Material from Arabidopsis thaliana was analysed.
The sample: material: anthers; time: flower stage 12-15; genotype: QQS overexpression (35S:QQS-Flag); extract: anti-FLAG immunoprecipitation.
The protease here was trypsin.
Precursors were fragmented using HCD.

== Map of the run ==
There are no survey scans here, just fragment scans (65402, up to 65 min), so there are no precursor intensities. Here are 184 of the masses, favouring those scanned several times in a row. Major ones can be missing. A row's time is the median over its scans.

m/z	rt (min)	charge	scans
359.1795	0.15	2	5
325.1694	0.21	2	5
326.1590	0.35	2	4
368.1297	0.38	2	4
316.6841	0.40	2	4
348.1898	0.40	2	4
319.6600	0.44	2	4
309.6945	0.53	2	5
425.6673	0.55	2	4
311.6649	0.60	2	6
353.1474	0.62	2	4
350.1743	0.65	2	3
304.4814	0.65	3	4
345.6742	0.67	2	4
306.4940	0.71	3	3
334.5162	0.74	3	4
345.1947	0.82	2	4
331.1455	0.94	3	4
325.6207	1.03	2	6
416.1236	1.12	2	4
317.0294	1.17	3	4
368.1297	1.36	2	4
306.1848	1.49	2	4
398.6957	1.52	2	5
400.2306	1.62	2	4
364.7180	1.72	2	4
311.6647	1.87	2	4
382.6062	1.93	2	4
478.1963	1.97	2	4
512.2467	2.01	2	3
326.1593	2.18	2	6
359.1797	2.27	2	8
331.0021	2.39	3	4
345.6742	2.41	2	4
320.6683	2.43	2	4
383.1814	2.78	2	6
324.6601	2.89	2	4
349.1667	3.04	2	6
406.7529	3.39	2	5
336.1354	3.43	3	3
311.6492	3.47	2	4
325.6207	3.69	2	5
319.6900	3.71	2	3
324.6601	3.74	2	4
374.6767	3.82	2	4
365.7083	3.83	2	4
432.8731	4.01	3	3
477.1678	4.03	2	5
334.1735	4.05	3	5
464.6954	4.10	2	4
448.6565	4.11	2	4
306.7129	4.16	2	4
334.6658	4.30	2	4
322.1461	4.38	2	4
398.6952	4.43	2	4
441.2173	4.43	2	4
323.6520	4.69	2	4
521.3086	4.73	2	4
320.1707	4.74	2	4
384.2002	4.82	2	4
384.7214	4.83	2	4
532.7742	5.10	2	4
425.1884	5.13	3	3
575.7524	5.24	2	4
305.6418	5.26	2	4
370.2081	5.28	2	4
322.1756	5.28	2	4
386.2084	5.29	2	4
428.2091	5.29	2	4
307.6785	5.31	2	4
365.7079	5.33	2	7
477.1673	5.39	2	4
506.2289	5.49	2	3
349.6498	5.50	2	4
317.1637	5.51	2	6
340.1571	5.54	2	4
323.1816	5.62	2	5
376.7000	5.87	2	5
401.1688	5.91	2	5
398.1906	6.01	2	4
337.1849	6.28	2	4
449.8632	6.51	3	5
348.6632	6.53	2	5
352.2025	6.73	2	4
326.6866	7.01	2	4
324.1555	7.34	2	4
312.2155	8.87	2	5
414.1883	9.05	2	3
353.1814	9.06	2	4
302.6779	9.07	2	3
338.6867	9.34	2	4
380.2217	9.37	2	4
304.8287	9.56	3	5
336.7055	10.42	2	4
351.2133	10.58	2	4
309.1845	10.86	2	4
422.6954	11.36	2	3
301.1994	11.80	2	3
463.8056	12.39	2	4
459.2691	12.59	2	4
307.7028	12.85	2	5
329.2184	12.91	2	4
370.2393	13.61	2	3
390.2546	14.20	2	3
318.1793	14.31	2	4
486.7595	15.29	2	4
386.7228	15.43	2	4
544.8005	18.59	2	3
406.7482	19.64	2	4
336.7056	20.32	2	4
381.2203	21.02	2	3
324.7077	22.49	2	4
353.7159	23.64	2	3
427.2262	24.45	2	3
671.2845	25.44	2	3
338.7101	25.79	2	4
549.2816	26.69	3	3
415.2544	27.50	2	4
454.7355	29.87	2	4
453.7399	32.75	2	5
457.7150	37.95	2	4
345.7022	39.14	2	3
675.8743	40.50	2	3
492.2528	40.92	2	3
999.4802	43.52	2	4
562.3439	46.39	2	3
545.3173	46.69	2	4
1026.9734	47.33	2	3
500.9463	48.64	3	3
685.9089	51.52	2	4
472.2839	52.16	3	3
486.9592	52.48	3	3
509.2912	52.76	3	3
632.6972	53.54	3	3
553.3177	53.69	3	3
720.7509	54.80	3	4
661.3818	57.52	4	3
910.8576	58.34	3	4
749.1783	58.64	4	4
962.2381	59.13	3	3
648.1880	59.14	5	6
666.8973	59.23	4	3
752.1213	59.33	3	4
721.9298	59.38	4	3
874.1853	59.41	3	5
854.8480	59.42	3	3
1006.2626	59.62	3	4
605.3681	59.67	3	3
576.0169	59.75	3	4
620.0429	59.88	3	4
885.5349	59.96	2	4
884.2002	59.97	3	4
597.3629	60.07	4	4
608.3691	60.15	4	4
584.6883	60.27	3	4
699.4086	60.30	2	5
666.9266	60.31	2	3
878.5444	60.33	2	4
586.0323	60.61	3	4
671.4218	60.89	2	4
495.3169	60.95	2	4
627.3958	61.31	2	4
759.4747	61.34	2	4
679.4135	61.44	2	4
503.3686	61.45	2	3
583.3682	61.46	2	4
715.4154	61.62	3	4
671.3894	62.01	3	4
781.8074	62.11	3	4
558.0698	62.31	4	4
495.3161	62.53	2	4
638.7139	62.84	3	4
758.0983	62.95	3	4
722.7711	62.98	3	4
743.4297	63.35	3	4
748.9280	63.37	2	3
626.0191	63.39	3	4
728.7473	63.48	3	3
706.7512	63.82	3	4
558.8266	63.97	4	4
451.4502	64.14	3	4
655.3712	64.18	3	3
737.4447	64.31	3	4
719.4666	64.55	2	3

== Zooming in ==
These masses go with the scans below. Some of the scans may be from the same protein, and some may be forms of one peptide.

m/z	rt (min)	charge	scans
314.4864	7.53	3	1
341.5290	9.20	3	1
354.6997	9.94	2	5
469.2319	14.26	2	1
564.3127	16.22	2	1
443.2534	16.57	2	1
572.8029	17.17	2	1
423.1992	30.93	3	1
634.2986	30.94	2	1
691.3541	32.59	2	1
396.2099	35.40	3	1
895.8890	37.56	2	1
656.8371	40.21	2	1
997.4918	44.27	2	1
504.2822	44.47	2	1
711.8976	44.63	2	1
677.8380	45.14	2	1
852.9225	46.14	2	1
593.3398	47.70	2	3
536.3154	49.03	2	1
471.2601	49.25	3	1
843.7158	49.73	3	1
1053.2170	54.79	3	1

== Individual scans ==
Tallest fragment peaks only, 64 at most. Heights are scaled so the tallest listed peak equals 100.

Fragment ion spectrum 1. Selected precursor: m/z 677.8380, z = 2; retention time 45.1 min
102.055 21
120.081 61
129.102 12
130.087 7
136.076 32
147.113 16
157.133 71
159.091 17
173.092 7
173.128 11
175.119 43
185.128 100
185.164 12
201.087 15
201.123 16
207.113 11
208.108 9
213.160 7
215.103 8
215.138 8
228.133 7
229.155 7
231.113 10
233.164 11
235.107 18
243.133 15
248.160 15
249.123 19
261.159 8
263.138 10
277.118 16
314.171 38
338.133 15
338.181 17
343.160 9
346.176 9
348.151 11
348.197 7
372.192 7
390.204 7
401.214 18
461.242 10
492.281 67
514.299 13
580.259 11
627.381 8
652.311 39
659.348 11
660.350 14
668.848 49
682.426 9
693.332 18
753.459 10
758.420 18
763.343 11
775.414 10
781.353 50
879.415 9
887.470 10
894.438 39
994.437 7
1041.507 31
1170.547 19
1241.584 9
Peak identities: 102.055 -> E immonium, 120.081 -> F immonium, 129.102 -> y1-H2O, 130.087 -> y1-NH3, 147.113 -> y1, 157.133 -> a2, 173.092 -> int. AE-CO, 185.128 -> b2, 201.087 -> int. AE, 215.138 -> int. LE-CO, 231.113 -> int. FT-H2O, 233.164 -> int. FL-CO, 243.133 -> int. LE, 248.160 -> y2, 249.123 -> int. FT, 261.159 -> int. FL, 277.118 -> int. EF, 314.171 -> b3, 346.176 -> int. PFT, 372.192 -> int. EFL-H2O, 390.204 -> int. EFL, 461.242 -> b4, 492.281 -> y4, 652.311 -> y5, 763.343 -> y6-H2O, 781.353 -> y6, 894.438 -> y7, 1041.507 -> y8, 1170.547 -> y9, 1241.584 -> y10
Proposed sequence: LAEFLEC[+57.0215]PFTK
ID confidence: confident
Source protein: Cytosolic sulfotransferase 11 (SOT11, Q8RV79)

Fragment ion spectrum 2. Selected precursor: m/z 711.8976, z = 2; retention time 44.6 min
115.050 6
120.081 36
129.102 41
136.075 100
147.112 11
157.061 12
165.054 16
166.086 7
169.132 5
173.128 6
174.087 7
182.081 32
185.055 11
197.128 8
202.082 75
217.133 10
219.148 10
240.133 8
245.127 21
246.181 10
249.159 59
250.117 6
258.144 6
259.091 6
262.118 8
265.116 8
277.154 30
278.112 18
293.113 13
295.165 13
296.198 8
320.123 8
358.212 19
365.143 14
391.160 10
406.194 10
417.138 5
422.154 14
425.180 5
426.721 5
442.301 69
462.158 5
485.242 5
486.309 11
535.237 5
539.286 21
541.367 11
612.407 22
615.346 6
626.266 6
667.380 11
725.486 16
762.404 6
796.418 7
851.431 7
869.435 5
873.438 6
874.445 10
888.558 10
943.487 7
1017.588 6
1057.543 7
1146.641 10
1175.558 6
Peak identities: 129.102 -> y1-H2O, 136.075 -> Y immonium, 147.112 -> y1, 246.181 -> y2, 249.159 -> a2, 277.154 -> b2, 296.198 -> int. VPV, 406.194 -> b3, 422.154 -> int. YEE, 442.301 -> y4, 535.237 -> b4, 541.367 -> y5, 612.407 -> y6, 725.486 -> y7, 888.558 -> y8, 1017.588 -> y9, 1146.641 -> y10
Proposed sequence: IYEEYLAVPVVK
ID confidence: confident
Source protein: Proline--tRNA ligase, cytoplasmic (At3g62120, Q9M1R2)

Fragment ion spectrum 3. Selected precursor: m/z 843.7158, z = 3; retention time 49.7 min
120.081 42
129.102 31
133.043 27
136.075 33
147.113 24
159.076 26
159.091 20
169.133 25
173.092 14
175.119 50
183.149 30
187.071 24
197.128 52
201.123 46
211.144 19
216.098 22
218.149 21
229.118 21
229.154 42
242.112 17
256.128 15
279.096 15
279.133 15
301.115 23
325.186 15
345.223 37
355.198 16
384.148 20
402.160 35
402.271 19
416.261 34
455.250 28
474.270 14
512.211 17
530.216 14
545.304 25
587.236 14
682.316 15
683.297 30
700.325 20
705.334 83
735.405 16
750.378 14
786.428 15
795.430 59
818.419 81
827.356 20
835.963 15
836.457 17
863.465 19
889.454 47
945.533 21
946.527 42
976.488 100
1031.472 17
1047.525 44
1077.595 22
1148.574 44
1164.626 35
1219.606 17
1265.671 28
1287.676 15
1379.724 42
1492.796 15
Peak identities: 133.043 -> C(cam) immonium, 136.075 -> Y immonium, 159.076 -> a2, 173.092 -> int. TA, 175.119 -> y1, 187.071 -> b2, 216.098 -> int. NT, 279.096 -> int. YD, 301.115 -> b3, 345.223 -> y3, 384.148 -> b4-H2O, 402.160 -> b4, 416.261 -> y4, 512.211 -> b5-H2O, 530.216 -> b5, 545.304 -> y5, 587.236 -> b6, 682.316 -> b7-H2O, 683.297 -> b7-NH3, 700.325 -> b7, 705.334 -> y6, 818.419 -> y7, 889.454 -> y8, 976.488 -> y9, 1047.525 -> y10, 1148.574 -> y11, 1219.606 -> y12
Proposed sequence: DANTQGIYDAC[+57.0215]TATASALC[+57.0215]EAGIR
ID confidence: confident
Source protein: Proline--tRNA ligase, cytoplasmic (At3g62120, Q9M1R2)

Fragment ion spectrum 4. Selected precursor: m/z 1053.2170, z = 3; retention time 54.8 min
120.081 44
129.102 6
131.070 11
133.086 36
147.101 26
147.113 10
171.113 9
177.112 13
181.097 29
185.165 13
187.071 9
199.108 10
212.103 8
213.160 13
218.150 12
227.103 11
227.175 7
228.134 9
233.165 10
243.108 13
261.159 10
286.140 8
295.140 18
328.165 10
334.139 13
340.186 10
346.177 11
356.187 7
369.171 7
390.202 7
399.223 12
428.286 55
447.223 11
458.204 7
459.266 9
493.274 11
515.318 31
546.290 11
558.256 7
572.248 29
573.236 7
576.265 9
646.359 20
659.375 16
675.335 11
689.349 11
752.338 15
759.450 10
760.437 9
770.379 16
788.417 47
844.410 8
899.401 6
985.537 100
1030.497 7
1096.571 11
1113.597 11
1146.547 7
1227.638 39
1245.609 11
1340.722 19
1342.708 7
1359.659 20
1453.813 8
Peak identities: 120.081 -> F immonium, 129.102 -> y1-H2O, 147.113 -> y1, 171.113 -> int. PT-CO, 181.097 -> int. PT-H2O, 185.165 -> a2, 187.071 -> int. GE, 199.108 -> int. PT, 212.103 -> int. NP, 213.160 -> b2, 218.150 -> y2, 227.103 -> int. EP, 227.175 -> int. II, 228.134 -> int. IN, 233.165 -> int. FL-CO, 243.108 -> int. NQ, 261.159 -> int. FL, 286.140 -> int. VGE, 328.165 -> int. PTF-H2O, 334.139 -> int. GEF, 340.186 -> int. LEP, 346.177 -> int. PTF, 390.202 -> int. EFL, 399.223 -> b4, 428.286 -> y4, 447.223 -> int. GEFL, 458.204 -> int. PTC[+57.0215]V, 493.274 -> y9^2+, 515.318 -> y5, 546.290 -> b5, 558.256 -> int. PEIMS, 572.248 -> int. PTC[+57.0215]VN, 646.359 -> y6, 659.375 -> b6, 788.417 -> b7, 985.537 -> y9, 1096.571 -> y10-NH3, 1113.597 -> y10, 1146.547 -> b10, 1227.638 -> y11, 1245.609 -> b11, 1340.722 -> y12, 1359.659 -> b12, 1453.813 -> y13
Proposed sequence: LVGEFLEPTC[+57.0215]VNPTFIINQPEIMSPLAK
ID confidence: confident
Source protein: Lysine--tRNA ligase, cytoplasmic (At3g11710, Q9ZPI1)

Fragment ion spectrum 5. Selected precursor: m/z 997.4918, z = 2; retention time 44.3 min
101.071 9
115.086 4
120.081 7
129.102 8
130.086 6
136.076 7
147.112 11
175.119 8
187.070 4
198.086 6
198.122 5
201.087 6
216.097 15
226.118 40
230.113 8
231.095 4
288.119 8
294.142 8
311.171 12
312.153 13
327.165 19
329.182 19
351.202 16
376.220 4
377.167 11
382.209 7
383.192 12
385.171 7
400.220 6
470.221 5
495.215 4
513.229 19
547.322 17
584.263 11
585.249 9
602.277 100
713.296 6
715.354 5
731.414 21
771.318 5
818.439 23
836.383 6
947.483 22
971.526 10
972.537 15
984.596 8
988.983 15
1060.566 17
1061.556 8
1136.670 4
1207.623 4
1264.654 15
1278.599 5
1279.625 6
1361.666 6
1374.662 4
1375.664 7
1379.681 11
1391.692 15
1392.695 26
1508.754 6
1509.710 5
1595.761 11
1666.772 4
Peak identities: 101.071 -> Q immonium, 120.081 -> F immonium, 175.119 -> y1, 984.596 -> y9, 988.983 -> p-NH3^2+, 1361.666 -> y12, 1508.754 -> y13, 1595.761 -> y14
Proposed sequence: INNGSFGC[+57.0215]C[+57.0215]PSSILALQR
ID confidence: likely
Next best: KDYGSWVSNQLIPQTGEA selected as M+1 (unlikely)
Different peptides fit this precursor.
Source protein: Probable L-cysteine desulfhydrase, chloroplastic (CpNIFS3, Q3E6S9), if the peptide is right

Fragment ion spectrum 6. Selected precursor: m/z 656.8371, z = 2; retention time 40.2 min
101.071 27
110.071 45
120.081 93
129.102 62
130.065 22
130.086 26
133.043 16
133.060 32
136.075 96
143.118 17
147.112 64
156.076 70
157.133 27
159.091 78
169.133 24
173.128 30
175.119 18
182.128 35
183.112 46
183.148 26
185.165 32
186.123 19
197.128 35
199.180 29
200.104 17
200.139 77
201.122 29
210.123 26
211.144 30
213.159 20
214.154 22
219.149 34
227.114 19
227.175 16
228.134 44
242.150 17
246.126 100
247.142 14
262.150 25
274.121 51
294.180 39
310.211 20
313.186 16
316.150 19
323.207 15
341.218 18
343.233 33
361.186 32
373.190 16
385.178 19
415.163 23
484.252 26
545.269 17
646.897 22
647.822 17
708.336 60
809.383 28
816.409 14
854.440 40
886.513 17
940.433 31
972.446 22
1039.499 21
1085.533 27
Peak identities: 101.071 -> a1, 120.081 -> F immonium, 129.102 -> y1-H2O, 130.086 -> y1-NH3, 136.075 -> Y immonium, 147.112 -> y1, 200.139 -> a2, 210.123 -> b2-H2O, 228.134 -> b2, 294.180 -> y2, 323.207 -> b3-H2O, 341.218 -> b3, 415.163 -> int. PMAD, 647.822 -> p-H2O^2+, 708.336 -> y6, 809.383 -> y7, 972.446 -> y8, 1085.533 -> y9
Proposed sequence: QVLYTPMADFK
ID confidence: confident
Source protein: Uncharacterized protein At2g22400 (At2g22400, Q9SJZ4)

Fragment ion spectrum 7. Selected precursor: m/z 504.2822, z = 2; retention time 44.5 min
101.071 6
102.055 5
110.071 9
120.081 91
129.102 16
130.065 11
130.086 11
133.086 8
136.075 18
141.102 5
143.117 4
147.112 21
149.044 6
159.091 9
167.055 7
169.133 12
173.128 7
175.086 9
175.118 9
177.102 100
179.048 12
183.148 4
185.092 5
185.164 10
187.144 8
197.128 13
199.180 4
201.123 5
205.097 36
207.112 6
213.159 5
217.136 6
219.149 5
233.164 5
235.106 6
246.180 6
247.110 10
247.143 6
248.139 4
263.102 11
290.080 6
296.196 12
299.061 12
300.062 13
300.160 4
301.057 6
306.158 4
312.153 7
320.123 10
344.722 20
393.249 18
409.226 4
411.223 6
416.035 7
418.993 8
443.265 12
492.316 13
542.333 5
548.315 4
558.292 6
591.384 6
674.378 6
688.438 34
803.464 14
Peak identities: 120.081 -> F immonium, 129.102 -> y1-H2O, 130.086 -> y1-NH3, 147.112 -> y1, 169.133 -> int. PV-CO, 177.102 -> a2, 197.128 -> int. PV, 205.097 -> b2, 219.149 -> int. VF-CO, 235.106 -> int. FD-CO, 246.180 -> y2, 247.143 -> int. VF, 263.102 -> int. FD, 296.196 -> y5^2+, 312.153 -> int. DPV, 320.123 -> b3, 344.722 -> y6^2+, 393.249 -> y3, 411.223 -> int. DPVV, 443.265 -> int. PVVF, 492.316 -> y4, 542.333 -> int. PVVFV, 591.384 -> y5, 688.438 -> y6, 803.464 -> y7
Proposed sequence: GFDPVVFVK
ID confidence: confident
Source protein: Uncharacterized protein At2g22400 (At2g22400, Q9SJZ4)

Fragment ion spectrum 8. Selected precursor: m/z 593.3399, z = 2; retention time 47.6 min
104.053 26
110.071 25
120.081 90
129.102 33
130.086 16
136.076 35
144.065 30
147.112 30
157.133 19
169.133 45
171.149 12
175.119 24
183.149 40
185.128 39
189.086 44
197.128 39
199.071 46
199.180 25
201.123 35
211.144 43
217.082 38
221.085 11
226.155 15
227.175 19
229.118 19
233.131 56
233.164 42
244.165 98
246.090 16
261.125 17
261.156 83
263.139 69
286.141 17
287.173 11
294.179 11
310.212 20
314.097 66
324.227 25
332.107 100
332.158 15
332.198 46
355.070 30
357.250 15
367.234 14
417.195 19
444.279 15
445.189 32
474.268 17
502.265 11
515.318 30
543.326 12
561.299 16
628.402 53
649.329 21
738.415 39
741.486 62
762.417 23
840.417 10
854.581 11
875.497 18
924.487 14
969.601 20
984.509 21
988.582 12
Peak identities: 129.102 -> y1-H2O, 130.086 -> y1-NH3, 147.112 -> y1, 189.086 -> a2, 199.071 -> b2-H2O, 217.082 -> b2, 226.155 -> y2-H2O, 244.165 -> y2, 314.097 -> b3-H2O, 332.107 -> b3, 357.250 -> y3, 417.195 -> a4, 444.279 -> y4, 445.189 -> b4, 515.318 -> y5, 628.402 -> y6, 741.486 -> y7, 969.601 -> y9
Proposed sequence: DTDIILASLPK
ID confidence: confident
Source protein: Cytosolic sulfotransferase 11 (SOT11, Q8RV79)

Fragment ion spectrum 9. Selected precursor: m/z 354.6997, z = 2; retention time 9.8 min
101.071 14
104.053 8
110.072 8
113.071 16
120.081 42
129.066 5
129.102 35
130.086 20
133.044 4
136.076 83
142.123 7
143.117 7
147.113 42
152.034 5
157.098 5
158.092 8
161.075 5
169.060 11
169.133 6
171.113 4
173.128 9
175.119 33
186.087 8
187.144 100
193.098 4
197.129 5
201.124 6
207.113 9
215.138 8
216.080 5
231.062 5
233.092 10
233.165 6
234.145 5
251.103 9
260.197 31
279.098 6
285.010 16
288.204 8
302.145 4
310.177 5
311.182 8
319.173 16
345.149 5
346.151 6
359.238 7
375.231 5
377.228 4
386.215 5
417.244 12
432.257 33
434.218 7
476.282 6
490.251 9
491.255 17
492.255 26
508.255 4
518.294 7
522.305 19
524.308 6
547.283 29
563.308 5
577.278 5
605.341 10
Peak identities: no ion series assigned
Proposed sequence: unassigned

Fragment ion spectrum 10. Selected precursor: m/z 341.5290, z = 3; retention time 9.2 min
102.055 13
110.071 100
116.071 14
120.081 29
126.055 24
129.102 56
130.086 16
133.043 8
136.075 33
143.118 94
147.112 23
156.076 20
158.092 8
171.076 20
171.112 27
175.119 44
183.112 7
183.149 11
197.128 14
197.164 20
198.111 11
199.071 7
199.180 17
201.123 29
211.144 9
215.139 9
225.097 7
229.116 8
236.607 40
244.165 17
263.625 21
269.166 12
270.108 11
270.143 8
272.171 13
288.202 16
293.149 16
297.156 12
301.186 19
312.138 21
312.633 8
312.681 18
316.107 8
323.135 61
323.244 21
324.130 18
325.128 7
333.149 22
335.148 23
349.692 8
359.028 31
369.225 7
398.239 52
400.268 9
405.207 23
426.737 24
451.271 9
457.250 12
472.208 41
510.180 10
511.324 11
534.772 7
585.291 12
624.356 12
Peak identities: 110.071 -> H immonium, 143.118 -> a2, 158.092 -> y1-NH3, 171.112 -> b2, 175.119 -> y1, 269.166 -> y4^2+, 272.171 -> y2, 312.681 -> y5^2+, 369.225 -> y6^2+, 400.268 -> y3, 426.737 -> y7^2+, 624.356 -> y5
Proposed sequence: GIDLSHKPR
ID confidence: confident
Source protein: Monofunctional riboflavin biosynthesis protein RIBA 2, chloroplastic (RIBA2, Q6NLQ7)

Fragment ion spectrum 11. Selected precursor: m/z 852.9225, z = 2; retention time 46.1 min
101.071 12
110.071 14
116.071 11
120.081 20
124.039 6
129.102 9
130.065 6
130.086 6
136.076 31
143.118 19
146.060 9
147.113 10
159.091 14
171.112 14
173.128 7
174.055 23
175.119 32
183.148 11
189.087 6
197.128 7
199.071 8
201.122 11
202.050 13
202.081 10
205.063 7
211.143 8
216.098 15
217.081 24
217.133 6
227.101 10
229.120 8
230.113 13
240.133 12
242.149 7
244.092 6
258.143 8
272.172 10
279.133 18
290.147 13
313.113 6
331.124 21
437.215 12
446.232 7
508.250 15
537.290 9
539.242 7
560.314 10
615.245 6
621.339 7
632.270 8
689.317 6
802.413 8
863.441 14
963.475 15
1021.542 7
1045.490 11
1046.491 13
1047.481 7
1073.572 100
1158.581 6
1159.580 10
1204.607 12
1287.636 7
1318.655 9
Peak identities: 101.071 -> Q immonium, 120.081 -> F immonium, 143.118 -> a2, 171.112 -> b2, 175.119 -> y1, 240.133 -> b3-H2O, 258.143 -> b3, 290.147 -> y2, 313.113 -> int. SEN-H2O, 331.124 -> int. SEN, 437.215 -> y3, 508.250 -> y4, 537.290 -> y9^2+, 615.245 -> b6-NH3, 621.339 -> y5, 632.270 -> b6, 863.441 -> y7, 1073.572 -> y9, 1204.607 -> y10, 1318.655 -> y11
Proposed sequence: GISENMPINQLAFDR
ID confidence: confident
Source protein: Uncharacterized protein At2g22400 (At2g22400, Q9SJZ4)

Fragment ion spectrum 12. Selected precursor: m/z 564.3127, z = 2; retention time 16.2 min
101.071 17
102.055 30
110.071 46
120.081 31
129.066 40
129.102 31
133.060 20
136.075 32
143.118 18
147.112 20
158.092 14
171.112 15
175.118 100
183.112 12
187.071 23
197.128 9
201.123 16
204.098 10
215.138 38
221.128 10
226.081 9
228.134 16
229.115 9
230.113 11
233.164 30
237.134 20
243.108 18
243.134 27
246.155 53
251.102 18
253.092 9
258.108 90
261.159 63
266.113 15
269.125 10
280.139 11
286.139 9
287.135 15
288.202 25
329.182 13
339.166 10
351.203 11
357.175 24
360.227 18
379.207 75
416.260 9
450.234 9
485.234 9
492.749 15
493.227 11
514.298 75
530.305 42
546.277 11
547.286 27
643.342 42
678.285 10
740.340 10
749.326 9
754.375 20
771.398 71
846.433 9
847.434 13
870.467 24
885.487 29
Peak identities: 101.071 -> Q immonium, 102.055 -> E immonium, 158.092 -> y1-NH3, 175.118 -> y1, 215.138 -> a2, 243.134 -> b2, 246.155 -> y2, 329.182 -> a3, 339.166 -> b3-H2O, 357.175 -> b3, 416.260 -> y4, 485.234 -> b4, 530.305 -> y5, 885.487 -> y8
Proposed sequence: LENQINAVAR
ID confidence: confident
Source protein: hypothetical protein (AT9943_LOCUS8960, A0A7G2EF38)

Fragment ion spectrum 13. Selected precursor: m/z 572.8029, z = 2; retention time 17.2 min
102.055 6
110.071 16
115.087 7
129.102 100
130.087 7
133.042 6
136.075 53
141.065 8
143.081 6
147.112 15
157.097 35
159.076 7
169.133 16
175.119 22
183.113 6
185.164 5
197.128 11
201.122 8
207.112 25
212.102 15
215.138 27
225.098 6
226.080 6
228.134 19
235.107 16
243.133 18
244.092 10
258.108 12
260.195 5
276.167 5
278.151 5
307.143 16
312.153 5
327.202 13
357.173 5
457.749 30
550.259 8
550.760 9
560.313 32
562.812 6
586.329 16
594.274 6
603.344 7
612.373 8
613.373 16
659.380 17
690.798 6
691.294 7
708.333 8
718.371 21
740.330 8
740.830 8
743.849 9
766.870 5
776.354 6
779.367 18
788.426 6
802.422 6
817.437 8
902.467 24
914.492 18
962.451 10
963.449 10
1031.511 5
Peak identities: 102.055 -> E immonium, 175.119 -> y1, 215.138 -> a2, 243.133 -> b2, 276.167 -> y2, 357.173 -> b3, 560.313 -> y5, 659.380 -> y6, 788.426 -> y7, 902.467 -> y8, 1031.511 -> y9
Proposed sequence: LENEVGNITR
ID confidence: confident
Source protein: Uncharacterized protein At2g22400 (At2g22400, Q9SJZ4)

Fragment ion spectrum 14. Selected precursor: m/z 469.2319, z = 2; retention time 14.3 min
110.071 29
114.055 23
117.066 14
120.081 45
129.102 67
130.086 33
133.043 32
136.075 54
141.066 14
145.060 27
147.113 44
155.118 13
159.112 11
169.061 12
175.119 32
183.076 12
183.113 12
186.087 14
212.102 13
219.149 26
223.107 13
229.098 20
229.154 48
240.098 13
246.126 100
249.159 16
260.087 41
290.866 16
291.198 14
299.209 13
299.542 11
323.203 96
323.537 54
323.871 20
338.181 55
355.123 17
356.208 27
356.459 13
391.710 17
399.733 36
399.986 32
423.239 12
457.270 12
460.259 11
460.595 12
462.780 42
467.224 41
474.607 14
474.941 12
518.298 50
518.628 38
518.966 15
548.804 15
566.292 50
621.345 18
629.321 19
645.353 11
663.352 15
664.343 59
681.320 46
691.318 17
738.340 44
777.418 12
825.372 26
Peak identities: 120.081 -> F immonium, 129.102 -> y1-H2O, 130.086 -> y1-NH3, 133.043 -> a1, 147.113 -> y1, 246.126 -> a2, 664.343 -> y6, 777.418 -> y7
Proposed sequence: C[+57.0215]LGQNFAK
ID confidence: possible
Source protein: Proline--tRNA ligase, cytoplasmic (At3g62120, Q9M1R2), if the peptide is right

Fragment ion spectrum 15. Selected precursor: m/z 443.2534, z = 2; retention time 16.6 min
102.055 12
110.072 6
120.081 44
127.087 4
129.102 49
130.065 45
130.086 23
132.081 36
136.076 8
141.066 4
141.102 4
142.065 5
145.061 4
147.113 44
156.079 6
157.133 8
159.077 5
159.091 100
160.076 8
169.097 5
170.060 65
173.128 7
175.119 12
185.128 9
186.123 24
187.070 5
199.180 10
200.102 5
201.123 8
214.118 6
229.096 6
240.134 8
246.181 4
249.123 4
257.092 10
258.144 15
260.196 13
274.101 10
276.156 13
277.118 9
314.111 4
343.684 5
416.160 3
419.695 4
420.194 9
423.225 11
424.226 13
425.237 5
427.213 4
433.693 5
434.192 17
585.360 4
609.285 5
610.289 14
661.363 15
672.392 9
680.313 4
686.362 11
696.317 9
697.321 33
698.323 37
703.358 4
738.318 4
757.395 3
Peak identities: no ion series assigned
Proposed sequence: none found

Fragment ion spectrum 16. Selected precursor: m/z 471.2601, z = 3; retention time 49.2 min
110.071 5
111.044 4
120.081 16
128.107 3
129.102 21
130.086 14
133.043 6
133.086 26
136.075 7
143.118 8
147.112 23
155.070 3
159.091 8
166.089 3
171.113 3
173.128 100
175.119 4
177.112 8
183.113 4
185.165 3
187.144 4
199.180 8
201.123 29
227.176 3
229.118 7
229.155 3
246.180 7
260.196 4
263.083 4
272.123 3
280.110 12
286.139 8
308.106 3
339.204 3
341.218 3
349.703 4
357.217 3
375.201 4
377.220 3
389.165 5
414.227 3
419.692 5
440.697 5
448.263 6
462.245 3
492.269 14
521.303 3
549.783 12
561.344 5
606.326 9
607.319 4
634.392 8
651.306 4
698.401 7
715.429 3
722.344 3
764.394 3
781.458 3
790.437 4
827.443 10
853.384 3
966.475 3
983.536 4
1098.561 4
Peak identities: 110.071 -> H immonium, 129.102 -> y1-H2O, 130.086 -> y1-NH3, 147.112 -> y1, 173.128 -> a2, 183.113 -> b2-H2O, 199.180 -> int. LL-CO, 201.123 -> b2, 227.176 -> int. LL, 229.118 -> int. LD, 229.155 -> y2-NH3, 246.180 -> y2, 272.123 -> int. DGV, 286.139 -> int. LDG, 349.703 -> y6^2+, 377.220 -> y3, 414.227 -> y7^2+, 448.263 -> y4, 492.269 -> y9^2+, 549.783 -> y10^2+, 561.344 -> y5, 606.326 -> y11^2+, 698.401 -> y6, 827.443 -> y7, 983.536 -> y9, 1098.561 -> y10
Proposed sequence: SLLDGVEHIAMVK
ID confidence: confident
Source protein: Monofunctional riboflavin biosynthesis protein RIBA 2, chloroplastic (RIBA2, Q6NLQ7)

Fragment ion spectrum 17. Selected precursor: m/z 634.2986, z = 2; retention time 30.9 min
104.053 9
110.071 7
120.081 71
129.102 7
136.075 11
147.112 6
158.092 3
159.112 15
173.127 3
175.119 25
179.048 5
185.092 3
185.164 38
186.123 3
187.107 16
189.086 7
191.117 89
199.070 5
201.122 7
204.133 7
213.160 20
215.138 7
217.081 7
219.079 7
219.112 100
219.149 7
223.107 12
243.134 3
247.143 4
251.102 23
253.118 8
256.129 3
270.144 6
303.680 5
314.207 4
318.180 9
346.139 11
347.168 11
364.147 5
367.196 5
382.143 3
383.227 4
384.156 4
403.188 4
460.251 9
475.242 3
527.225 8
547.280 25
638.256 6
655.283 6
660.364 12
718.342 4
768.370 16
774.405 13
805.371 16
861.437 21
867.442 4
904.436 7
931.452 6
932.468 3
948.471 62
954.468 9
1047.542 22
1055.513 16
Peak identities: 110.071 -> H immonium, 120.081 -> F immonium, 136.075 -> Y immonium, 158.092 -> y1-NH3, 175.119 -> y1, 189.086 -> a2, 199.070 -> b2-H2O, 217.081 -> b2, 346.139 -> b3-H2O, 364.147 -> b3, 403.188 -> y6^2+, 475.242 -> y3, 718.342 -> y5, 805.371 -> y6, 904.436 -> y7
Proposed sequence: DTFVSGWHYR
ID confidence: confident
Source protein: Cytosolic sulfotransferase 11 (SOT11, Q8RV79)
Apparently also in the isolation window: AFVSSNLSLGDR (2+, m/z 633.33): 219.112 -> b2, 318.180 -> b3, 347.168 -> y3, 460.251 -> y4, 547.280 -> y5, 660.364 -> y6, 774.405 -> y7, 861.437 -> y8, 948.471 -> y9, 1047.542 -> y10

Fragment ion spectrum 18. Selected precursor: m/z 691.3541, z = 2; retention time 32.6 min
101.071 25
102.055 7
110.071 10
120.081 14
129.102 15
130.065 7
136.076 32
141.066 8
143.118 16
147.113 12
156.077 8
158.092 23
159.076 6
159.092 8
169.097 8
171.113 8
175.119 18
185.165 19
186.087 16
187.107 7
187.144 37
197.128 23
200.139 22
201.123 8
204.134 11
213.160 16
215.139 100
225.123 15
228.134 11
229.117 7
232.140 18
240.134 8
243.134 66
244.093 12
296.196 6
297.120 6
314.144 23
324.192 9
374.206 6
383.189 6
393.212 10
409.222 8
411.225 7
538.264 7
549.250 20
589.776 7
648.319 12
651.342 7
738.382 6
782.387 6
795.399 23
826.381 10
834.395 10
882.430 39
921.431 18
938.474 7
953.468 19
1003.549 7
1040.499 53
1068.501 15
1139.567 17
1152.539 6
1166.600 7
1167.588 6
Peak identities: 102.055 -> a1, 120.081 -> F immonium, 141.066 -> int. SA-H2O, 158.092 -> y1-NH3, 159.076 -> int. SA, 169.097 -> int. VS-H2O, 175.119 -> y1, 185.165 -> int. LV-CO, 187.107 -> int. VS, 201.123 -> int. SI, 213.160 -> int. LV, 215.139 -> a2, 225.123 -> b2-H2O, 243.134 -> b2, 324.192 -> b3-H2O, 409.222 -> y3, 411.225 -> b4-H2O, 538.264 -> y4, 651.342 -> y5, 738.382 -> y6, 795.399 -> y7, 882.430 -> y8, 953.468 -> y9, 1040.499 -> y10, 1139.567 -> y11
Proposed sequence: ELVSASGSIESFR
ID confidence: confident
Source protein: Plant invertase/pectin methylesterase inhibitor superfamily protein (At1g70720, A0A1P8AP64)
Apparently also in the isolation window: NAQFSWVTEDGK (2+, m/z 691.32): 147.113 -> y1, 186.087 -> b2, 204.134 -> y2, 314.144 -> b3, 549.250 -> y5, 648.319 -> y6, 834.395 -> y7, 921.431 -> y8, 1068.501 -> y9

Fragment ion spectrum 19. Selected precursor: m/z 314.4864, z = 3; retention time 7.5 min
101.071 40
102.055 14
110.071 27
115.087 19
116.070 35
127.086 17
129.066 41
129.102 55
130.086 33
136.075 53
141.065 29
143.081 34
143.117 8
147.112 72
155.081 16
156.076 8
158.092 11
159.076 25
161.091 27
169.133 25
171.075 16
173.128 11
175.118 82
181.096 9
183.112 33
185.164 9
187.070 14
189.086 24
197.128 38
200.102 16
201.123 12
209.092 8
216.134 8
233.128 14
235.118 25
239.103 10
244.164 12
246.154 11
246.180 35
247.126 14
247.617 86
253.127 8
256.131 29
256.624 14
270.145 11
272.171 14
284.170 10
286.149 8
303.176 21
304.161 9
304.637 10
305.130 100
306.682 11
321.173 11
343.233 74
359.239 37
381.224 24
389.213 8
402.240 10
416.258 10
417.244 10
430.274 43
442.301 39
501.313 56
Peak identities: 102.055 -> E immonium, 110.071 -> H immonium, 129.102 -> y1-H2O, 130.086 -> y1-NH3, 136.075 -> Y immonium, 147.112 -> y1, 159.076 -> a2, 187.070 -> b2, 284.170 -> y2, 321.173 -> y5^2+, 381.224 -> y3
Proposed sequence: GENPYPHK
ID confidence: confident
Source protein: Lysine--tRNA ligase, cytoplasmic (At3g11710, Q9ZPI1)

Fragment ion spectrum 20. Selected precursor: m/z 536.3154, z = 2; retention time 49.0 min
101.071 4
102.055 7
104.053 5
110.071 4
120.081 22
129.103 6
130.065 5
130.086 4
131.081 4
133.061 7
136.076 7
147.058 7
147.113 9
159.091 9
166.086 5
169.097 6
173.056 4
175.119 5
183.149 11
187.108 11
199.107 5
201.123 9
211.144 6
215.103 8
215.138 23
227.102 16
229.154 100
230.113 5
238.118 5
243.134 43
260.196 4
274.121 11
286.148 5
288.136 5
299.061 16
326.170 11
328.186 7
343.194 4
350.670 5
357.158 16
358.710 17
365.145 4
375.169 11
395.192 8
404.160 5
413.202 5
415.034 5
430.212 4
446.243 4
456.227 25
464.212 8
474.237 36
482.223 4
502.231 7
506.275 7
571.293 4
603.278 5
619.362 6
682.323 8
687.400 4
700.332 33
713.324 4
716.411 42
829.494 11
Peak identities: 102.055 -> E immonium, 104.053 -> M immonium, 175.119 -> y1, 215.138 -> a2, 243.134 -> b2, 358.710 -> y6^2+, 506.275 -> y4, 619.362 -> y5, 716.411 -> y6, 829.494 -> y7
Proposed sequence: LELPLMVTR
ID confidence: confident
Source protein: Monofunctional riboflavin biosynthesis protein RIBA 2, chloroplastic (RIBA2, Q6NLQ7)

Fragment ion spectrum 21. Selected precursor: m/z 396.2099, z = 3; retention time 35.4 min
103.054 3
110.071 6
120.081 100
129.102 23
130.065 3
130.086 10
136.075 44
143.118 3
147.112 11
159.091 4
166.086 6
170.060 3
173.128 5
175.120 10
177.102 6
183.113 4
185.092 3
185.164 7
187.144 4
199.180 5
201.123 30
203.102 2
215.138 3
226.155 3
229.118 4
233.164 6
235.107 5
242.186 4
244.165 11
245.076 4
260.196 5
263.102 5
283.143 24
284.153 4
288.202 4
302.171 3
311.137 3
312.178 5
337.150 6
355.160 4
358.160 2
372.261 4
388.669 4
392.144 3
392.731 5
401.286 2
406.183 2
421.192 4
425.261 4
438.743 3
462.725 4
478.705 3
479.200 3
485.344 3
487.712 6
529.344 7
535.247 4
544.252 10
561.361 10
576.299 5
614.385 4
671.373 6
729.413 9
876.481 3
Peak identities: 120.081 -> F immonium, 129.102 -> y1-H2O, 130.086 -> y1-NH3, 136.075 -> Y immonium, 147.112 -> y1, 226.155 -> y2-H2O, 235.107 -> int. FD-CO, 242.186 -> int. LK, 244.165 -> y2, 245.076 -> int. DE, 263.102 -> int. FD, 283.143 -> a2, 311.137 -> b2, 358.160 -> int. DEL, 372.261 -> y3, 392.144 -> int. FDE, 438.743 -> y7^2+, 485.344 -> y4, 614.385 -> y5, 729.413 -> y6, 876.481 -> y7
Proposed sequence: FYFDELKPK
ID confidence: confident
Source protein: Probable L-cysteine desulfhydrase, chloroplastic (CpNIFS3, Q3E6S9)

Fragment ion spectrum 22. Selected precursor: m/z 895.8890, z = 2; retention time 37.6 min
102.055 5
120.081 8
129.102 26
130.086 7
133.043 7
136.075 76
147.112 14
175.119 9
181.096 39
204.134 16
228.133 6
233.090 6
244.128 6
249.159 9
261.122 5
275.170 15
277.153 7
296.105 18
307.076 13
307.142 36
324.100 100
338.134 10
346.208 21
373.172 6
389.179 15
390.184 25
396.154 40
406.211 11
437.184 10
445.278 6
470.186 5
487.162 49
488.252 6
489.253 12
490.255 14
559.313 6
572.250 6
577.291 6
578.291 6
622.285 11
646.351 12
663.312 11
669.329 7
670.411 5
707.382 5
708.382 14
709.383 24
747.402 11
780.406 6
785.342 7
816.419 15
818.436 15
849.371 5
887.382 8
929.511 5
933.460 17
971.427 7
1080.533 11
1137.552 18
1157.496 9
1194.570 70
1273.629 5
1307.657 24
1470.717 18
Peak identities: 102.055 -> E immonium, 120.081 -> F immonium, 129.102 -> y1-H2O, 130.086 -> y1-NH3, 133.043 -> C(cam) immonium, 136.075 -> Y immonium, 147.112 -> y1, 244.128 -> b2, 307.142 -> y2, 373.172 -> b3, 406.211 -> y3, 437.184 -> int. WYS, 470.186 -> b4-NH3, 622.285 -> y5, 785.342 -> y6, 887.382 -> p-NH3^2+, 971.427 -> y7, 1157.496 -> y9
Proposed sequence: KDENFGEWYSEVC[+57.0215]K
ID confidence: confident
Source protein: Proline--tRNA ligase, cytoplasmic (At3g62120, Q9M1R2)

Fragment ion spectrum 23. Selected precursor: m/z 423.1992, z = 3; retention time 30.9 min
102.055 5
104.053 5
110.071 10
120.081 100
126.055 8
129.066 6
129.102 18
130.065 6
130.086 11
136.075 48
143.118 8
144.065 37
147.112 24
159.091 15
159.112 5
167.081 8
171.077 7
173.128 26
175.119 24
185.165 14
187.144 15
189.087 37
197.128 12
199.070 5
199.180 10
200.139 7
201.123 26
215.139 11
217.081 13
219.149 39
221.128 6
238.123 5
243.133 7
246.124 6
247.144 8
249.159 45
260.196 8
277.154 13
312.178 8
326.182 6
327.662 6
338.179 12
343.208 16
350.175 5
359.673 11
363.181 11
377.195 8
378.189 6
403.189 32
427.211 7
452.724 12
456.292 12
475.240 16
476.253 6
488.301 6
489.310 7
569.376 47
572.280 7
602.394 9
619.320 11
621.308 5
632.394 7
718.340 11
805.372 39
The same neutral mass as scan 17, at another charge and at about the same time. Recurring here: that scan's b2, y1, y3, y5, y6 and y6^2+.
Peak identities: 110.071 -> H immonium, 120.081 -> F immonium, 136.075 -> Y immonium, 159.091 -> W immonium, 175.119 -> y1, 189.087 -> a2, 199.070 -> b2-H2O, 217.081 -> b2, 238.123 -> y3^2+, 338.179 -> y2, 359.673 -> y5^2+, 403.189 -> y6^2+, 452.724 -> y7^2+, 475.240 -> y3, 718.340 -> y5, 805.372 -> y6
Proposed sequence: DTFVSGWHYR
ID confidence: confident
Source protein: Cytosolic sulfotransferase 11 (SOT11, Q8RV79)

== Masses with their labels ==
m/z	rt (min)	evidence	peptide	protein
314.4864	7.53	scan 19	GENPYPHK	At3g11710
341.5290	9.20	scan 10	GIDLSHKPR	RIBA2
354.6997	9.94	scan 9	unknown	-
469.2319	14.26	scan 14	C[+57.0215]LGQNFAK (uncertain)	At3g62120, if the peptide is right
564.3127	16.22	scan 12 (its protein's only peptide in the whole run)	LENQINAVAR	hypothetical protein (A0A7G2EF38) (rests on one peptide)
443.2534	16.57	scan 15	unknown	-
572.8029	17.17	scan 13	LENEVGNITR	Uncharacterized protein At2g22400 (Q9SJZ4)
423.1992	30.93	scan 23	DTFVSGWHYR	SOT11
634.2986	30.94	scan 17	DTFVSGWHYR	SOT11
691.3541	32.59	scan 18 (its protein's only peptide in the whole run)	ELVSASGSIESFR	Plant invertase/pectin methylesterase inhibitor superfamily protein (A0A1P8AP64) (rests on one peptide)
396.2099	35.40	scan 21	FYFDELKPK	CpNIFS3
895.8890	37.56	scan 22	KDENFGEWYSEVC[+57.0215]K	At3g62120
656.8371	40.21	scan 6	QVLYTPMADFK	Uncharacterized protein At2g22400 (Q9SJZ4)
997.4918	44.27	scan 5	INNGSFGC[+57.0215]C[+57.0215]PSSILALQR (uncertain)	CpNIFS3, if the peptide is right
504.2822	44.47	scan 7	GFDPVVFVK	Uncharacterized protein At2g22400 (Q9SJZ4)
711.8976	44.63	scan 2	IYEEYLAVPVVK	At3g62120
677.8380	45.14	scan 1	LAEFLEC[+57.0215]PFTK	SOT11
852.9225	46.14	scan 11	GISENMPINQLAFDR	Uncharacterized protein At2g22400 (Q9SJZ4)
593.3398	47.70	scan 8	DTDIILASLPK	SOT11
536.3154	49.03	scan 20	LELPLMVTR	RIBA2
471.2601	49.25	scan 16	SLLDGVEHIAMVK	RIBA2
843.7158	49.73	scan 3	DANTQGIYDAC[+57.0215]TATASALC[+57.0215]EAGIR	At3g62120
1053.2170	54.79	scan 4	LVGEFLEPTC[+57.0215]VNPTFIINQPEIMSPLAK	At3g11710

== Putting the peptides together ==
- Scans 1, 8, 17 and 23: 3 peptides of Cytosolic sulfotransferase 11 (SOT11, Q8RV79). These scans cover residues 88-98, 188-197 and 264-274 of its 351 residues.
- Scans 2, 3 and 22: 3 peptides of Proline--tRNA ligase, cytoplasmic (At3g62120, Q9M1R2). These scans cover residues 54-67, 229-240 and 344-367 of its 530 residues. Scan 14 may belong here too.
- Scans 4 and 19: 2 peptides of Lysine--tRNA ligase, cytoplasmic (At3g11710, Q9ZPI1). These scans cover residues 105-112 and 481-508 of its 626 residues.
- Scans 6, 7, 11 and 13: 4 peptides of Uncharacterized protein At2g22400 (At2g22400, Q9SJZ4). These scans cover residues 160-169, 270-284, 605-613 and 714-724 of its 837 residues.
- Scans 10, 16 and 20: 3 peptides of Monofunctional riboflavin biosynthesis protein RIBA 2, chloroplastic (RIBA2, Q6NLQ7). These scans cover residues 171-179, 333-345 and 402-410 of its 476 residues.